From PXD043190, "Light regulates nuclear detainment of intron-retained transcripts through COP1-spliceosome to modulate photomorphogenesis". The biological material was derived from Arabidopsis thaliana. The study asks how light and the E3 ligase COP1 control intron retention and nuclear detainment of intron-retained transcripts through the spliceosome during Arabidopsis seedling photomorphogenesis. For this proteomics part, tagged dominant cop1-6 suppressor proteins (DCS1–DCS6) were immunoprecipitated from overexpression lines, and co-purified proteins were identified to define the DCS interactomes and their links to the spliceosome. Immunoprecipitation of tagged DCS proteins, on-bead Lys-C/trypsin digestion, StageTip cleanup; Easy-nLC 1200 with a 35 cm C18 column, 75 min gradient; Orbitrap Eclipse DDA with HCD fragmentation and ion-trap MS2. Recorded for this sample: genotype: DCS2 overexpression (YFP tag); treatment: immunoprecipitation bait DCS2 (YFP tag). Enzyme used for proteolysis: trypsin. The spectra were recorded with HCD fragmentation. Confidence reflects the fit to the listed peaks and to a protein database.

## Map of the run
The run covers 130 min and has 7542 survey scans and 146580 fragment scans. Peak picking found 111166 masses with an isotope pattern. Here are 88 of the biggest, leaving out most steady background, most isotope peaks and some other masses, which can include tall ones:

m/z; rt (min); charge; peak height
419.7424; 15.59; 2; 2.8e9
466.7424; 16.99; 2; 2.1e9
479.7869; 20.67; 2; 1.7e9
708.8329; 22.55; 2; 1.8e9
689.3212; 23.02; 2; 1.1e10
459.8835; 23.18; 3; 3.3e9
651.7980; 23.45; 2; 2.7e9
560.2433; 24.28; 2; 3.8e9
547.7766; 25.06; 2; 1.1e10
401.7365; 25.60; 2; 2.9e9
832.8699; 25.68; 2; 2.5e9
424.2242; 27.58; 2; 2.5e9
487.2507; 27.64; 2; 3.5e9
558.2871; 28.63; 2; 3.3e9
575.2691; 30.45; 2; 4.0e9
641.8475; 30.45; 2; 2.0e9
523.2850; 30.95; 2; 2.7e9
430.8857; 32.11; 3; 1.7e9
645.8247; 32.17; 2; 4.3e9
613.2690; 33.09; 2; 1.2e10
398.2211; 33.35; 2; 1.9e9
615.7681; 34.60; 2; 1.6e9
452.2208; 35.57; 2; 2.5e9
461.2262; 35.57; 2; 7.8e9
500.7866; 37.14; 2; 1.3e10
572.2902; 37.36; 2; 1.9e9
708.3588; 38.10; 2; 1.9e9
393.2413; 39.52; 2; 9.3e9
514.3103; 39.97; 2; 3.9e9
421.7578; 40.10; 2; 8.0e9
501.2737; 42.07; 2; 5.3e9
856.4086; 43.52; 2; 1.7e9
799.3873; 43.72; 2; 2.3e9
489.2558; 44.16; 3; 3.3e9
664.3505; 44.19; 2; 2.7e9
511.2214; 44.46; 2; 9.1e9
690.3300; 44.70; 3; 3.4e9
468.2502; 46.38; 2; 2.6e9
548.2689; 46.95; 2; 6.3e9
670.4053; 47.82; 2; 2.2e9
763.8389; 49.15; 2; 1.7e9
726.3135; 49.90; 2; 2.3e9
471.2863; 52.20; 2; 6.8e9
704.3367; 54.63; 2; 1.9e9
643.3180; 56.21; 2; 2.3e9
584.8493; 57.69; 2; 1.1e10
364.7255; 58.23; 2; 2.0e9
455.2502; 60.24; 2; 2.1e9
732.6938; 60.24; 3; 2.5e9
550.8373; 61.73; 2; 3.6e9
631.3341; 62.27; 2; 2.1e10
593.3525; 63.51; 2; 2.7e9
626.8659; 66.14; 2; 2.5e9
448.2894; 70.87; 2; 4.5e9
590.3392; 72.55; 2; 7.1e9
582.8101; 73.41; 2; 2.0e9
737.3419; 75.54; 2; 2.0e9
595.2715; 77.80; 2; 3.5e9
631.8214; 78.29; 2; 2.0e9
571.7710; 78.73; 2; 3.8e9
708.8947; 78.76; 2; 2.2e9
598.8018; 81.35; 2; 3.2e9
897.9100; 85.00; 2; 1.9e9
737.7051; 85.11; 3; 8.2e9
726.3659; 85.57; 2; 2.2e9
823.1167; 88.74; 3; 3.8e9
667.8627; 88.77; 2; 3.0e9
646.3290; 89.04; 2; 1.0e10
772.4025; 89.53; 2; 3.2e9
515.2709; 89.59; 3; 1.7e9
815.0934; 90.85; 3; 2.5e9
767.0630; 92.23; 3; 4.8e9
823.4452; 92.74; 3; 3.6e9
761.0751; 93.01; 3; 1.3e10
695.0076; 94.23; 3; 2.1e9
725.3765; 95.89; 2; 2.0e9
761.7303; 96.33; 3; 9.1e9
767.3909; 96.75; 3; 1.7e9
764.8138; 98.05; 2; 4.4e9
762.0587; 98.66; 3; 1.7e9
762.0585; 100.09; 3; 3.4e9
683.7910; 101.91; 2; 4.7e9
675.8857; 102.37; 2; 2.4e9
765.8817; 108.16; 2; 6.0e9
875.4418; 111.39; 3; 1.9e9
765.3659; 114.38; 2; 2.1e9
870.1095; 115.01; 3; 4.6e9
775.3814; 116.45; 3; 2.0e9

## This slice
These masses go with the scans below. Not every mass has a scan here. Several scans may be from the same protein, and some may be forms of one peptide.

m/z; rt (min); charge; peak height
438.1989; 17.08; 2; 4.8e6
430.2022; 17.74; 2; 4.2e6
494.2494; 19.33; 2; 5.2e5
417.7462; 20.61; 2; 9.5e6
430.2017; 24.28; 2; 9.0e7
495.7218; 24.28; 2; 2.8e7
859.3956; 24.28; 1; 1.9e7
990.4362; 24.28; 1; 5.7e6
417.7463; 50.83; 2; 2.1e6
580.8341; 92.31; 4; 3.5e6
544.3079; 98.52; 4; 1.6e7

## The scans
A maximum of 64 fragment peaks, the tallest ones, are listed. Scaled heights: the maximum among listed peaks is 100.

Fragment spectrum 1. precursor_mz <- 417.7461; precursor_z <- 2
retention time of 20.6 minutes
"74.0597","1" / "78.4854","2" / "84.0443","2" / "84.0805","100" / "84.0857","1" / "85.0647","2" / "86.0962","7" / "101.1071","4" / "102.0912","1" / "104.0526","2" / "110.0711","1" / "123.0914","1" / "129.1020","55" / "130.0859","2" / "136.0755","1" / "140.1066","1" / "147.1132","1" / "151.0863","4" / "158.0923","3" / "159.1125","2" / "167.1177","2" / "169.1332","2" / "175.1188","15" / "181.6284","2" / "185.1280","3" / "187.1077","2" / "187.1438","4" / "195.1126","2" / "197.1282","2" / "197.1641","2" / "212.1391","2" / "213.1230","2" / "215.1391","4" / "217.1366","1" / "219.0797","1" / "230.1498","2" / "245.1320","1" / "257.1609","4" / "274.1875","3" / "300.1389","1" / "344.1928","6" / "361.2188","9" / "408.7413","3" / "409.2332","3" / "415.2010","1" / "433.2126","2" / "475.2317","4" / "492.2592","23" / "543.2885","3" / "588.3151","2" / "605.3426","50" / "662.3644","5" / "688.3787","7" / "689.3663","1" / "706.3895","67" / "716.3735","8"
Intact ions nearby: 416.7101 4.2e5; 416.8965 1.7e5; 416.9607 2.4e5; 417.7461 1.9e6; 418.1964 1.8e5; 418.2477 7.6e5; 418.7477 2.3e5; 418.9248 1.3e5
Best candidate: KTLMSVR
Assignment confidence: 99%
Other contenders: -
Source protein: DEAD-box ATP-dependent RNA helicase 35 (RH35, Q9LU46)
Marked peaks: 74.06 -> immonium T, 84.08 -> immonium K-NH3, 86.10 -> immonium L/I, 101.11 -> a1, 104.05 -> immonium M, 158.09 -> y1-NH3, 159.11 -> internal SV-CO, 175.12 -> y1, 187.11 -> internal SV, 187.14 -> internal TL-CO, 197.13 -> internal TL-H2O, 212.14 -> b2-H2O, 213.12 -> b2-NH3, 215.14 -> internal TL, 217.14 -> internal LM-CO, 219.08 -> internal MS, 230.15 -> b2, 245.13 -> internal LM, 257.16 -> y2-NH3, 274.19 -> y2, 344.19 -> y3-NH3, 361.22 -> y3, 408.74 -> precursor-H2O++, 409.23 -> precursor-NH3++, 433.21 -> internal TLMS, 475.23 -> y4-NH3, 492.26 -> y4, 588.32 -> y5-NH3, 605.34 -> y5, 688.38 -> y6-H2O, 689.37 -> y6-NH3, 706.39 -> y6

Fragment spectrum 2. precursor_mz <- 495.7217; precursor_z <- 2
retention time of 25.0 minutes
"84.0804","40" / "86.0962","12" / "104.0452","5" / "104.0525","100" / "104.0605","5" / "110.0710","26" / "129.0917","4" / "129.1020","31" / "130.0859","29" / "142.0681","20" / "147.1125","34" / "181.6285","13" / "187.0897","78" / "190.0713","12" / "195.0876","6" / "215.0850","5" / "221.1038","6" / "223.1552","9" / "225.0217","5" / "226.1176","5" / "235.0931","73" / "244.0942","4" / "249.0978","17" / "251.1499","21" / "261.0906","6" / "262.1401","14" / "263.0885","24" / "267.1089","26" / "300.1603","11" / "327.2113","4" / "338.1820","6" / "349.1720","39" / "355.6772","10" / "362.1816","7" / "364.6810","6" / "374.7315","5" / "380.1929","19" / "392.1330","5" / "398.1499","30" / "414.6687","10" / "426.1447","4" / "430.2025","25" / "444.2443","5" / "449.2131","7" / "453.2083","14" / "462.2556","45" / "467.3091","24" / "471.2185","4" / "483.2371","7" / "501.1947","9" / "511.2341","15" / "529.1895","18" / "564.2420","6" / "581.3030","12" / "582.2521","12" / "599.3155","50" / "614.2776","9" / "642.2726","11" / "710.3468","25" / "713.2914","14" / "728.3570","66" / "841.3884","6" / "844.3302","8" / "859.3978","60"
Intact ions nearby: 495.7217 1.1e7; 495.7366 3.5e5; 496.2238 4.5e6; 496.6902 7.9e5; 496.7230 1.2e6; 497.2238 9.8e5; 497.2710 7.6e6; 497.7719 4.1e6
Best candidate: MMEHLSDK
Assignment confidence: 99%
Other contenders: -
Source protein: DEAD-box ATP-dependent RNA helicase 35 (RH35, Q9LU46) (or a close relative)
Marked peaks: 84.08 -> immonium K-NH3, 86.10 -> immonium L/I, 104.05 -> immonium M, 110.07 -> immonium H, 129.10 -> y1-H2O, 130.09 -> y1-NH3, 147.11 -> y1, 223.16 -> internal HL-CO, 235.09 -> a2, 249.10 -> internal EH-H2O, 251.15 -> internal HL, 261.09 -> internal ME, 262.14 -> y2, 263.09 -> b2, 267.11 -> internal EH, 300.16 -> y5++, 338.18 -> internal HLS, 349.17 -> y3, 355.68 -> y6-H2O++, 362.18 -> internal EHL-H2O, 364.68 -> y6++, 380.19 -> internal EHL, 392.13 -> b3, 398.15 -> internal MEH, 430.20 -> y7++, 444.24 -> y4-H2O, 453.21 -> internal HLSD, 462.26 -> y4, 501.19 -> a4, 511.23 -> internal MEHL, 529.19 -> b4, 581.30 -> y5-H2O, 599.32 -> y5, 614.28 -> a5, 642.27 -> b5, 710.35 -> y6-H2O, 728.36 -> y6, 841.39 -> y7-H2O, 844.33 -> b7, 859.40 -> y7

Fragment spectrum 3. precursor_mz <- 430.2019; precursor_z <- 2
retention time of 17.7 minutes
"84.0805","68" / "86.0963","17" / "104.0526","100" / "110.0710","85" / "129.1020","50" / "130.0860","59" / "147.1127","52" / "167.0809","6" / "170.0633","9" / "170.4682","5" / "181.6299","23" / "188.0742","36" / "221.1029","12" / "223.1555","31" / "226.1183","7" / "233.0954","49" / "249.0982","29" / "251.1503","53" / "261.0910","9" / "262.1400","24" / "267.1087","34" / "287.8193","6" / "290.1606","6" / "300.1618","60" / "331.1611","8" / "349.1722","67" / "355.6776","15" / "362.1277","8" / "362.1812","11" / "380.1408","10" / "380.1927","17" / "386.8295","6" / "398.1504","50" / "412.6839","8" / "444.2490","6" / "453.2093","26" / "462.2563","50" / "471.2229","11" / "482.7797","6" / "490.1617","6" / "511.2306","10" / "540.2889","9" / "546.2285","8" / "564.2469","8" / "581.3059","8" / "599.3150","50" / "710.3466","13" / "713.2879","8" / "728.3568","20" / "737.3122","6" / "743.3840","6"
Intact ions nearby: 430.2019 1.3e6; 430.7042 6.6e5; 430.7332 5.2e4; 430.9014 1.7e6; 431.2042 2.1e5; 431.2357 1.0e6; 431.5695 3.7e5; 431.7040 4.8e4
Relative to scan 2, the neutral mass is about 131.04 Da lighter. The peaks in common include scan 2's y1, y2, y3, y4, y5, y5++ and y6. Shifted by that mass: that scan's b3 to 261.09 (b2 here), b4 to 398.15 (b3 here), b5 to 511.23 (b4 here), b7 to 713.29 (b6 here).
Best candidate: MEHLSDK
Assignment confidence: 99%
Other contenders: -
Source protein: DEAD-box ATP-dependent RNA helicase 35 (RH35, Q9LU46) (or a close relative)
Marked peaks: 84.08 -> immonium K-NH3, 86.10 -> immonium L/I, 104.05 -> immonium M, 110.07 -> immonium H, 129.10 -> y1-H2O, 130.09 -> y1-NH3, 147.11 -> y1, 223.16 -> internal HL-CO, 233.10 -> a2, 249.10 -> internal EH-H2O, 251.15 -> internal HL, 261.09 -> b2, 262.14 -> y2, 267.11 -> internal EH, 300.16 -> y5++, 331.16 -> y3-H2O, 349.17 -> y3, 355.68 -> y6-H2O++, 362.18 -> internal EHL-H2O, 380.14 -> b3-H2O, 380.19 -> internal EHL, 398.15 -> b3, 444.25 -> y4-H2O, 453.21 -> internal HLSD, 462.26 -> y4, 511.23 -> b4, 581.31 -> y5-H2O, 599.32 -> y5, 710.35 -> y6-H2O, 713.29 -> b6, 728.36 -> y6

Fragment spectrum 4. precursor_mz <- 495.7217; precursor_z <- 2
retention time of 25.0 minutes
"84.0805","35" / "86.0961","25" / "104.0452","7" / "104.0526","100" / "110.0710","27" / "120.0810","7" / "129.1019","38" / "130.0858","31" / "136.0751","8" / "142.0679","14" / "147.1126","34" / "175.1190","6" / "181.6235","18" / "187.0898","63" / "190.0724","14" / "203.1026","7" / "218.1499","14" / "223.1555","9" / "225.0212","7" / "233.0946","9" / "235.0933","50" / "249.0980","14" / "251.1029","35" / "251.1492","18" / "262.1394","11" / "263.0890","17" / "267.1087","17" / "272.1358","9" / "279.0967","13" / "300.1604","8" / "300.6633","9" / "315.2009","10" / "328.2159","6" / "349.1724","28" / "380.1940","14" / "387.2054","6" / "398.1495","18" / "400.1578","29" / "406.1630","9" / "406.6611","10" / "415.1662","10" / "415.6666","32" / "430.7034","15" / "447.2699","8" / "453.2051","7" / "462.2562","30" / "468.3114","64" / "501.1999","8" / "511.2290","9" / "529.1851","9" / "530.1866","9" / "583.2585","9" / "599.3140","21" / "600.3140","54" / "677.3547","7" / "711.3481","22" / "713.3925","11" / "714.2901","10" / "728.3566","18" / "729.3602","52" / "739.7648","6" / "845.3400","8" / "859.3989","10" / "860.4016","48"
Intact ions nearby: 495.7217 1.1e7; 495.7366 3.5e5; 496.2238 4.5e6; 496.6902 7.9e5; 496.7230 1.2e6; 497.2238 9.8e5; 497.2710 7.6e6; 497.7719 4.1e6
Same precursor as scan 2 and at about the same time. Recurring here: that scan's y1, y2, y3, y4, y5, y5++, y6 and y7.
Best candidate: MMEHLSDK
Assignment confidence: 99%
Other contenders: -
Source protein: DEAD-box ATP-dependent RNA helicase 35 (RH35, Q9LU46) (or a close relative)
Marked peaks: 84.08 -> immonium K-NH3, 86.10 -> immonium L/I, 104.05 -> immonium M, 110.07 -> immonium H, 129.10 -> y1-H2O, 130.09 -> y1-NH3, 147.11 -> y1, 235.09 -> a2, 262.14 -> y2, 263.09 -> b2, 300.16 -> y5++, 349.17 -> y3, 380.19 -> internal EHL, 398.15 -> internal MEH, 453.21 -> internal HLSD, 462.26 -> y4, 511.23 -> internal MEHL, 529.19 -> b4, 599.31 -> y5, 728.36 -> y6, 859.40 -> y7

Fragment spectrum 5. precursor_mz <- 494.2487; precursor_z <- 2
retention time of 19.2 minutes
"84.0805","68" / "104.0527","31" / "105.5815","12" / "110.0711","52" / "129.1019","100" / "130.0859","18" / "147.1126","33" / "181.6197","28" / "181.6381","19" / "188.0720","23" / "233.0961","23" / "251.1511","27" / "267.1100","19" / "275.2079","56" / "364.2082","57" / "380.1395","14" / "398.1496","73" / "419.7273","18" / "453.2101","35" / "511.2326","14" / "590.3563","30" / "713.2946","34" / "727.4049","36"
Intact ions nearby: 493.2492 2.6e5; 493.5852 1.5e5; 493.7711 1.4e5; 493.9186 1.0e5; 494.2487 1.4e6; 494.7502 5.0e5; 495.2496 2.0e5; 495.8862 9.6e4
Relative to scan 3, this peptide measures about 128.09 Da heavier. Recurring here: that scan's b3, b4, b6 and y1. Moved by the same mass, divided by the ion's charge: that scan's y4 to 590.36 (y5 here), y5 to 727.40 (y6 here), y5++ to 364.21 (y6++ here).
Best candidate: MEHLSDKK
Assignment confidence: 99%
Other contenders: -
Source protein: DEAD-box ATP-dependent RNA helicase 35 (RH35, Q9LU46) (or a close relative)
Marked peaks: 84.08 -> immonium K-NH3, 104.05 -> immonium M, 110.07 -> immonium H, 129.10 -> y1-H2O, 130.09 -> y1-NH3, 147.11 -> y1, 233.10 -> a2, 251.15 -> internal HL, 267.11 -> internal EH, 275.21 -> y2, 364.21 -> y6++, 380.14 -> b3-H2O, 398.15 -> b3, 419.73 -> y7-H2O++, 453.21 -> internal HLSD, 511.23 -> b4, 590.36 -> y5, 713.29 -> b6, 727.40 -> y6

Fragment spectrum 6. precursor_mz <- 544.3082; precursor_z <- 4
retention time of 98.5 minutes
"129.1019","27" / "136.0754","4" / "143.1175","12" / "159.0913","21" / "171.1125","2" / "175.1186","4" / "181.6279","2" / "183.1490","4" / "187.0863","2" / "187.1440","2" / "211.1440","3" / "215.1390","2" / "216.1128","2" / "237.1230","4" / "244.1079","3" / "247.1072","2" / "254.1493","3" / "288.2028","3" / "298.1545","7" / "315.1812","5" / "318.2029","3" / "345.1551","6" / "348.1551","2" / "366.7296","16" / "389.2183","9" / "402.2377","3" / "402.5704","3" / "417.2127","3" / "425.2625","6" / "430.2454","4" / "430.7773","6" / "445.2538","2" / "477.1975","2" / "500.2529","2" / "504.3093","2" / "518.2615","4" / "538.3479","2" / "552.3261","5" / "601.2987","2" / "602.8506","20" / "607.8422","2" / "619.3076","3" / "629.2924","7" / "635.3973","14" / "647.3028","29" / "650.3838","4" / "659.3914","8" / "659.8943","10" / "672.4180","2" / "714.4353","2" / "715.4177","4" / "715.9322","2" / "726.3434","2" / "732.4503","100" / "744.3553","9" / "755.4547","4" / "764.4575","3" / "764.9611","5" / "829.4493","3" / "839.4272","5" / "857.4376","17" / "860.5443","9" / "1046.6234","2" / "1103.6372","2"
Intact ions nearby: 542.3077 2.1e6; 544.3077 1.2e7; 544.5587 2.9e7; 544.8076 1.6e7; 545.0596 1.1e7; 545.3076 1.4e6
Best candidate: GIT[-18.0106]YTEPLLTGWKPPLHIR
Assignment confidence: 55%
Other contenders: GITYT[-18.0106]EPLLTGWKPPLHIR (confidence 30%)
The doubt is over which residue is modified.
Source protein: DEAD-box ATP-dependent RNA helicase 35 (RH35, Q9LU46)
Marked peaks, taking the likeliest candidate: 136.08 -> immonium Y, 143.12 -> a2, 159.09 -> immonium W, 171.11 -> b2, 175.12 -> y1, 183.15 -> internal PL-CO, 187.14 -> internal LT-CO, 211.14 -> internal PL, 215.14 -> internal LT, 216.11 -> internal GW-CO, 244.11 -> internal GW, 247.11 -> internal T[-18.0106]Y, 254.15 -> b3, 288.20 -> y2, 315.18 -> internal WK, 318.20 -> y5++, 345.16 -> internal TGW, 348.16 -> internal T[-18.0106]YT, 366.73 -> y6++, 389.22 -> a4, 402.24 -> y10+++, 402.57 -> y10+++ isotope, 417.21 -> b4, 425.26 -> y3, 430.78 -> y7++, 445.25 -> internal PPLH, 477.20 -> internal T[-18.0106]YTE, 500.25 -> b5-H2O, 518.26 -> b5, 538.35 -> y4, 552.33 -> y9++, 602.85 -> y10++, 619.31 -> a6, 629.29 -> b6-H2O, 635.40 -> y5, 647.30 -> b6, 650.38 -> y11-H2O++, 659.39 -> y11++, 659.89 -> y11++ isotope, 715.42 -> y6-NH3, 715.93 -> y12++, 726.34 -> b7-H2O, 732.45 -> y6, 744.36 -> b7, 755.45 -> y13-H2O++, 764.46 -> y13++, 829.45 -> a8, 839.43 -> b8-H2O, 857.44 -> b8, 860.54 -> y7, 1046.62 -> y8, 1103.64 -> y9

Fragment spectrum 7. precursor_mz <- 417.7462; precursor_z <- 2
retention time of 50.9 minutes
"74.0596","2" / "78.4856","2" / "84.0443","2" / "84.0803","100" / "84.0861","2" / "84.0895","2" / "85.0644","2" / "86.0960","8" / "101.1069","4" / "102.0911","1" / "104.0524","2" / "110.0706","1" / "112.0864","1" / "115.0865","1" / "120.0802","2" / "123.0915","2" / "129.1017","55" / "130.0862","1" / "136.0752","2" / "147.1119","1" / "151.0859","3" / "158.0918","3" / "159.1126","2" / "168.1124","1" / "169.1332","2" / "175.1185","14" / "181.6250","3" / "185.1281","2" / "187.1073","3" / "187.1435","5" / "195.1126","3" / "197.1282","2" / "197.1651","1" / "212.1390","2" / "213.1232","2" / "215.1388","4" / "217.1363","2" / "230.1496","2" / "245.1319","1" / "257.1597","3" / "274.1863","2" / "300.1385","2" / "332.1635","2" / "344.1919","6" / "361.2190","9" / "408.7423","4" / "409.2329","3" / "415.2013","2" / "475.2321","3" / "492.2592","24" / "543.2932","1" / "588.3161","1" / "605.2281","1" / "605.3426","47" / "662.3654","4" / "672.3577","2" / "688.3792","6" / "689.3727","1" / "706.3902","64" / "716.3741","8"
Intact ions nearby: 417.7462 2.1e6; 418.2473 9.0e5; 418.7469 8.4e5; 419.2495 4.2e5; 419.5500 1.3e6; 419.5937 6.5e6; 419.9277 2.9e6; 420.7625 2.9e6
Same precursor as scan 1, but 30 min later. The peaks in common include scan 1's b2, y1, y2, y3, y4, y5 and y6.
Best candidate: KTLMSVR
Assignment confidence: 99%
Other contenders: -
Source protein: DEAD-box ATP-dependent RNA helicase 35 (RH35, Q9LU46)
Marked peaks: 74.06 -> immonium T, 84.08 -> immonium K-NH3, 86.10 -> immonium L/I, 101.11 -> a1, 104.05 -> immonium M, 112.09 -> immonium R-NH3, 158.09 -> y1-NH3, 159.11 -> internal SV-CO, 175.12 -> y1, 187.11 -> internal SV, 187.14 -> internal TL-CO, 197.13 -> internal TL-H2O, 212.14 -> b2-H2O, 213.12 -> b2-NH3, 215.14 -> internal TL, 217.14 -> internal LM-CO, 230.15 -> b2, 245.13 -> internal LM, 257.16 -> y2-NH3, 274.19 -> y2, 332.16 -> internal LMS, 344.19 -> y3-NH3, 361.22 -> y3, 408.74 -> precursor-H2O++, 409.23 -> precursor-NH3++, 475.23 -> y4-NH3, 492.26 -> y4, 543.29 -> b5-H2O, 588.32 -> y5-NH3, 605.34 -> y5, 688.38 -> y6-H2O, 706.39 -> y6

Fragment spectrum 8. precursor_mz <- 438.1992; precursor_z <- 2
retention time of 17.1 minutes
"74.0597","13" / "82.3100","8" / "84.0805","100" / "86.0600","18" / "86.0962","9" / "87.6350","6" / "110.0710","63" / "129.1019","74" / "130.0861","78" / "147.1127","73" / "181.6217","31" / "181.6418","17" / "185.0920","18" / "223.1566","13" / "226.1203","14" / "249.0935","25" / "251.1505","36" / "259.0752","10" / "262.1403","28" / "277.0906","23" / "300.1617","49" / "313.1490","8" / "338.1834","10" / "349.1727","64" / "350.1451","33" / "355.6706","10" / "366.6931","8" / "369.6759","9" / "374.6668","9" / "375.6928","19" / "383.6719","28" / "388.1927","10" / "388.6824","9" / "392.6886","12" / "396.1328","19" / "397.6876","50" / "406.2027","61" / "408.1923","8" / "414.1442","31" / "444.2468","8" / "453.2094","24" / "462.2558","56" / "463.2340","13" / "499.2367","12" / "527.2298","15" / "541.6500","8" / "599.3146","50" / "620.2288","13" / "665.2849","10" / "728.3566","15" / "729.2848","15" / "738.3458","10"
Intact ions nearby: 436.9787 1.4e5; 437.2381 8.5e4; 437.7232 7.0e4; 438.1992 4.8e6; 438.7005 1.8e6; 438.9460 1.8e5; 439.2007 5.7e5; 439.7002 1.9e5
Relative to scan 3, this peptide measures about 15.99 Da heavier. Shared peaks include that scan's y1, y2, y3, y4, y5, y5++ and y6. Shifted by that mass: scan 3's b3 to 414.14, b4 to 527.23, b6 to 729.28.
Best candidate: M[+15.9949]EHLSDK
Assignment confidence: 99%
Other contenders: -
Source protein: DEAD-box ATP-dependent RNA helicase 35 (RH35, Q9LU46) (or a close relative)
Marked peaks: 84.08 -> immonium K-NH3, 86.10 -> immonium L/I, 110.07 -> immonium H, 129.10 -> y1-H2O, 130.09 -> y1-NH3, 147.11 -> y1, 223.16 -> internal HL-CO, 249.09 -> a2, 251.15 -> internal HL, 259.08 -> b2-H2O, 262.14 -> y2, 300.16 -> y5++, 338.18 -> internal HLS, 349.17 -> y3, 350.15 -> b3-CH4SO, 396.13 -> b3-H2O, 406.20 -> precursor-CH4SO++, 414.14 -> b3, 444.25 -> y4-H2O, 453.21 -> internal HLSD, 462.26 -> y4, 499.24 -> a4, 527.23 -> b4, 599.31 -> y5, 665.28 -> b6-CH4SO, 728.36 -> y6, 729.28 -> b6

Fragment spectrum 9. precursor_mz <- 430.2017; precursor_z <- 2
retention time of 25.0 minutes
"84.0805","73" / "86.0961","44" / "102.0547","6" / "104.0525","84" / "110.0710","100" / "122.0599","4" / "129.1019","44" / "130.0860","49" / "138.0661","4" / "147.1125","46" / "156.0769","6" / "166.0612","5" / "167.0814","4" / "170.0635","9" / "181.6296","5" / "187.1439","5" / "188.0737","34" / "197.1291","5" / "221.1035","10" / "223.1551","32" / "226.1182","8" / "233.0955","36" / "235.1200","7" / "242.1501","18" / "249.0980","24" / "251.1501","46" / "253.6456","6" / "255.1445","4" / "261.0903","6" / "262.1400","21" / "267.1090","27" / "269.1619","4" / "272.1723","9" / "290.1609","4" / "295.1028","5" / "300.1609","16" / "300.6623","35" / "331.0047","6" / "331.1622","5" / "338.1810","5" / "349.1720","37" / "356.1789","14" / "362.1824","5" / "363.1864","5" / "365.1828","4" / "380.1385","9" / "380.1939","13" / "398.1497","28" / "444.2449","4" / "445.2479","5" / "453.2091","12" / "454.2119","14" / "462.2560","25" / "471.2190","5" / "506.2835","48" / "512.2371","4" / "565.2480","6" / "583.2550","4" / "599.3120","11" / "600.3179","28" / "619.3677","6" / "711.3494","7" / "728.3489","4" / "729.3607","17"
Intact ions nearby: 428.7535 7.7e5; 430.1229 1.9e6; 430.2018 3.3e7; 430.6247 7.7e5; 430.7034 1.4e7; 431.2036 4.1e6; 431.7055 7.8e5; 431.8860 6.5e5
The same precursor as scan 3, but 7 min later. Recurring here: scan 3's b2, b3, y1, y2, y3, y4, y5 and y5++.
Best candidate: MEHLSDK
Assignment confidence: 99%
Other contenders: -
Source protein: DEAD-box ATP-dependent RNA helicase 35 (RH35, Q9LU46) (or a close relative)
Marked peaks: 84.08 -> immonium K-NH3, 86.10 -> immonium L/I, 102.05 -> immonium E, 104.05 -> immonium M, 110.07 -> immonium H, 129.10 -> y1-H2O, 130.09 -> y1-NH3, 147.11 -> y1, 223.16 -> internal HL-CO, 233.10 -> a2, 249.10 -> internal EH-H2O, 251.15 -> internal HL, 261.09 -> b2, 262.14 -> y2, 267.11 -> internal EH, 300.16 -> y5++, 331.16 -> y3-H2O, 338.18 -> internal HLS, 349.17 -> y3, 362.18 -> internal EHL-H2O, 380.14 -> b3-H2O, 380.19 -> internal EHL, 398.15 -> b3, 444.24 -> y4-H2O, 453.21 -> internal HLSD, 462.26 -> y4, 599.31 -> y5

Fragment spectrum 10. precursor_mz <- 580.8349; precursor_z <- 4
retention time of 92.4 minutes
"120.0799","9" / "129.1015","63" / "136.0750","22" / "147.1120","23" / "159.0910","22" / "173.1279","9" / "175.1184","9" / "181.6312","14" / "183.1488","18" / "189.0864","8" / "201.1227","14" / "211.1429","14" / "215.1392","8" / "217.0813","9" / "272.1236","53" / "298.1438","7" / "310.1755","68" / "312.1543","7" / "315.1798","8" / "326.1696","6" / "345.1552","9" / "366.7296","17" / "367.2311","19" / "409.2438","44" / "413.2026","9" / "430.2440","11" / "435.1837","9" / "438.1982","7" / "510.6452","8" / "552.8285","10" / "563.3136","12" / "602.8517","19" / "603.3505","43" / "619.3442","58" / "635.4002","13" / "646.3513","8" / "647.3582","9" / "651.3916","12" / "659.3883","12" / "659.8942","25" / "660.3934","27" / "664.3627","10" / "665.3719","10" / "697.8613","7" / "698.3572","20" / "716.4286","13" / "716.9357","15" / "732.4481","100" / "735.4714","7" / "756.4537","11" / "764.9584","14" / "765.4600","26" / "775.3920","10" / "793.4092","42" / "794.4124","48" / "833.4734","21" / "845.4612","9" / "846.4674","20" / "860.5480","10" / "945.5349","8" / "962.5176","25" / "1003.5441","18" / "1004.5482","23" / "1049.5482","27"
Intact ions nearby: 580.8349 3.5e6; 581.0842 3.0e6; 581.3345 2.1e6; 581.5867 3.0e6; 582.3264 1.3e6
Best candidate: KGITYTEPLLTGWKPPLHIR
Assignment confidence: 90%
Other contenders: -
Source protein: DEAD-box ATP-dependent RNA helicase 35 (RH35, Q9LU46)
Marked peaks: 136.08 -> immonium Y, 159.09 -> immonium W, 175.12 -> y1, 345.16 -> internal TGW, 366.73 -> y6++, 563.31 -> b5, 602.85 -> y10++, 635.40 -> y5, 646.35 -> b6-H2O, 659.39 -> y11++, 664.36 -> b6, 732.45 -> y6, 775.39 -> b7-H2O, 793.41 -> b7, 860.55 -> y7, 1003.54 -> b9

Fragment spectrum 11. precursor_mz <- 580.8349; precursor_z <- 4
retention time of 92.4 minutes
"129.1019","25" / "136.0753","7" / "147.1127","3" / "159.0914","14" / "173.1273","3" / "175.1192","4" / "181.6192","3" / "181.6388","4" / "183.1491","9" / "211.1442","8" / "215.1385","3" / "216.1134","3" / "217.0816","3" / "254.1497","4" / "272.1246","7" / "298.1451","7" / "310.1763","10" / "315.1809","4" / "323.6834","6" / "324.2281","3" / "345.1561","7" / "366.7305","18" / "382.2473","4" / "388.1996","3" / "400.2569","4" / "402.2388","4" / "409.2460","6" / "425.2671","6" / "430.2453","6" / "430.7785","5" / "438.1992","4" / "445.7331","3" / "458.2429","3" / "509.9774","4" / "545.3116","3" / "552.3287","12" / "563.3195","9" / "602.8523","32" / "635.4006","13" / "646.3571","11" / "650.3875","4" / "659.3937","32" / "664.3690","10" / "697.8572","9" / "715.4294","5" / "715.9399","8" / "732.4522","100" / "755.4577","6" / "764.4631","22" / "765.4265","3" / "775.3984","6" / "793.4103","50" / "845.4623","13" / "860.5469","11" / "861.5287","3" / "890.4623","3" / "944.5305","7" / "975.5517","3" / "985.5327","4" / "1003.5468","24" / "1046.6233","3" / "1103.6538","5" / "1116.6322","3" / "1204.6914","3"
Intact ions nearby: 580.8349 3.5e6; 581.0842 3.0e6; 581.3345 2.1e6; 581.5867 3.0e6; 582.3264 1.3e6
Same precursor as scan 10 and at about the same time. Recurring here: scan 10's b9, y1, y5, y6, y6++, y7, y10++ and y11++.
Best candidate: KGITYTEPLLTGWKPPLHIR
Assignment confidence: 99%
Other contenders: -
Source protein: DEAD-box ATP-dependent RNA helicase 35 (RH35, Q9LU46)
Marked peaks: 136.08 -> immonium Y, 159.09 -> immonium W, 175.12 -> y1, 183.15 -> internal PL-CO, 211.14 -> internal PL, 215.14 -> internal IT, 315.18 -> internal WK, 323.68 -> b6-H2O++, 324.23 -> internal PLL, 345.16 -> internal TGW, 366.73 -> y6++, 382.25 -> b4-H2O, 388.20 -> b7-H2O++, 400.26 -> b4, 402.24 -> y10+++, 425.27 -> y3, 430.78 -> y7++, 445.73 -> b8++, 458.24 -> internal LTGW, 509.98 -> y13+++, 545.31 -> b5-H2O, 552.33 -> y9++, 563.32 -> b5, 602.85 -> y10++, 635.40 -> y5, 646.36 -> b6-H2O, 650.39 -> y11-H2O++, 659.39 -> y11++, 664.37 -> b6, 715.43 -> y6-NH3, 715.94 -> y12++, 732.45 -> y6, 755.46 -> y13-H2O++, 764.46 -> y13++, 775.40 -> b7-H2O, 793.41 -> b7, 860.55 -> y7, 890.46 -> b8, 975.55 -> a9, 985.53 -> b9-H2O, 1003.55 -> b9, 1046.62 -> y8, 1103.65 -> y9, 1116.63 -> b10, 1204.69 -> y10

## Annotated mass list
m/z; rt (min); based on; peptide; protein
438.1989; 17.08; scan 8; M[+15.9949]EHLSDK; RH35 (or a close relative)
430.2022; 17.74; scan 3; MEHLSDK; RH35 (or a close relative)
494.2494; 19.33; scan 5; MEHLSDKK; RH35 (or a close relative)
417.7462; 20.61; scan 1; KTLMSVR; RH35
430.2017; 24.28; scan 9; MEHLSDK; RH35 (or a close relative)
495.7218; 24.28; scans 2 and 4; MMEHLSDK; RH35 (or a close relative)
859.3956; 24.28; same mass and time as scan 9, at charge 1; MEHLSDK; RH35 (or a close relative)
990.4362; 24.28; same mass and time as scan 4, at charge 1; MMEHLSDK; RH35 (or a close relative)
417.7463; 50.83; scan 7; KTLMSVR; RH35
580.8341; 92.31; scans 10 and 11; KGITYTEPLLTGWKPPLHIR; RH35
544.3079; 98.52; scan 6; GIT[-18.0106]YTEPLLTGWKPPLHIR (site uncertain); RH35

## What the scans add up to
- Scans 1, 2, 3, 4, 5, 6, 7, 8, 9, 10 and 11: 6 peptides of DEAD-box ATP-dependent RNA helicase 35 (RH35, Q9LU46). These scans cover residues 81-95 and 99-118 of its 591 residues. 3 of the peptides could also come from a close relative.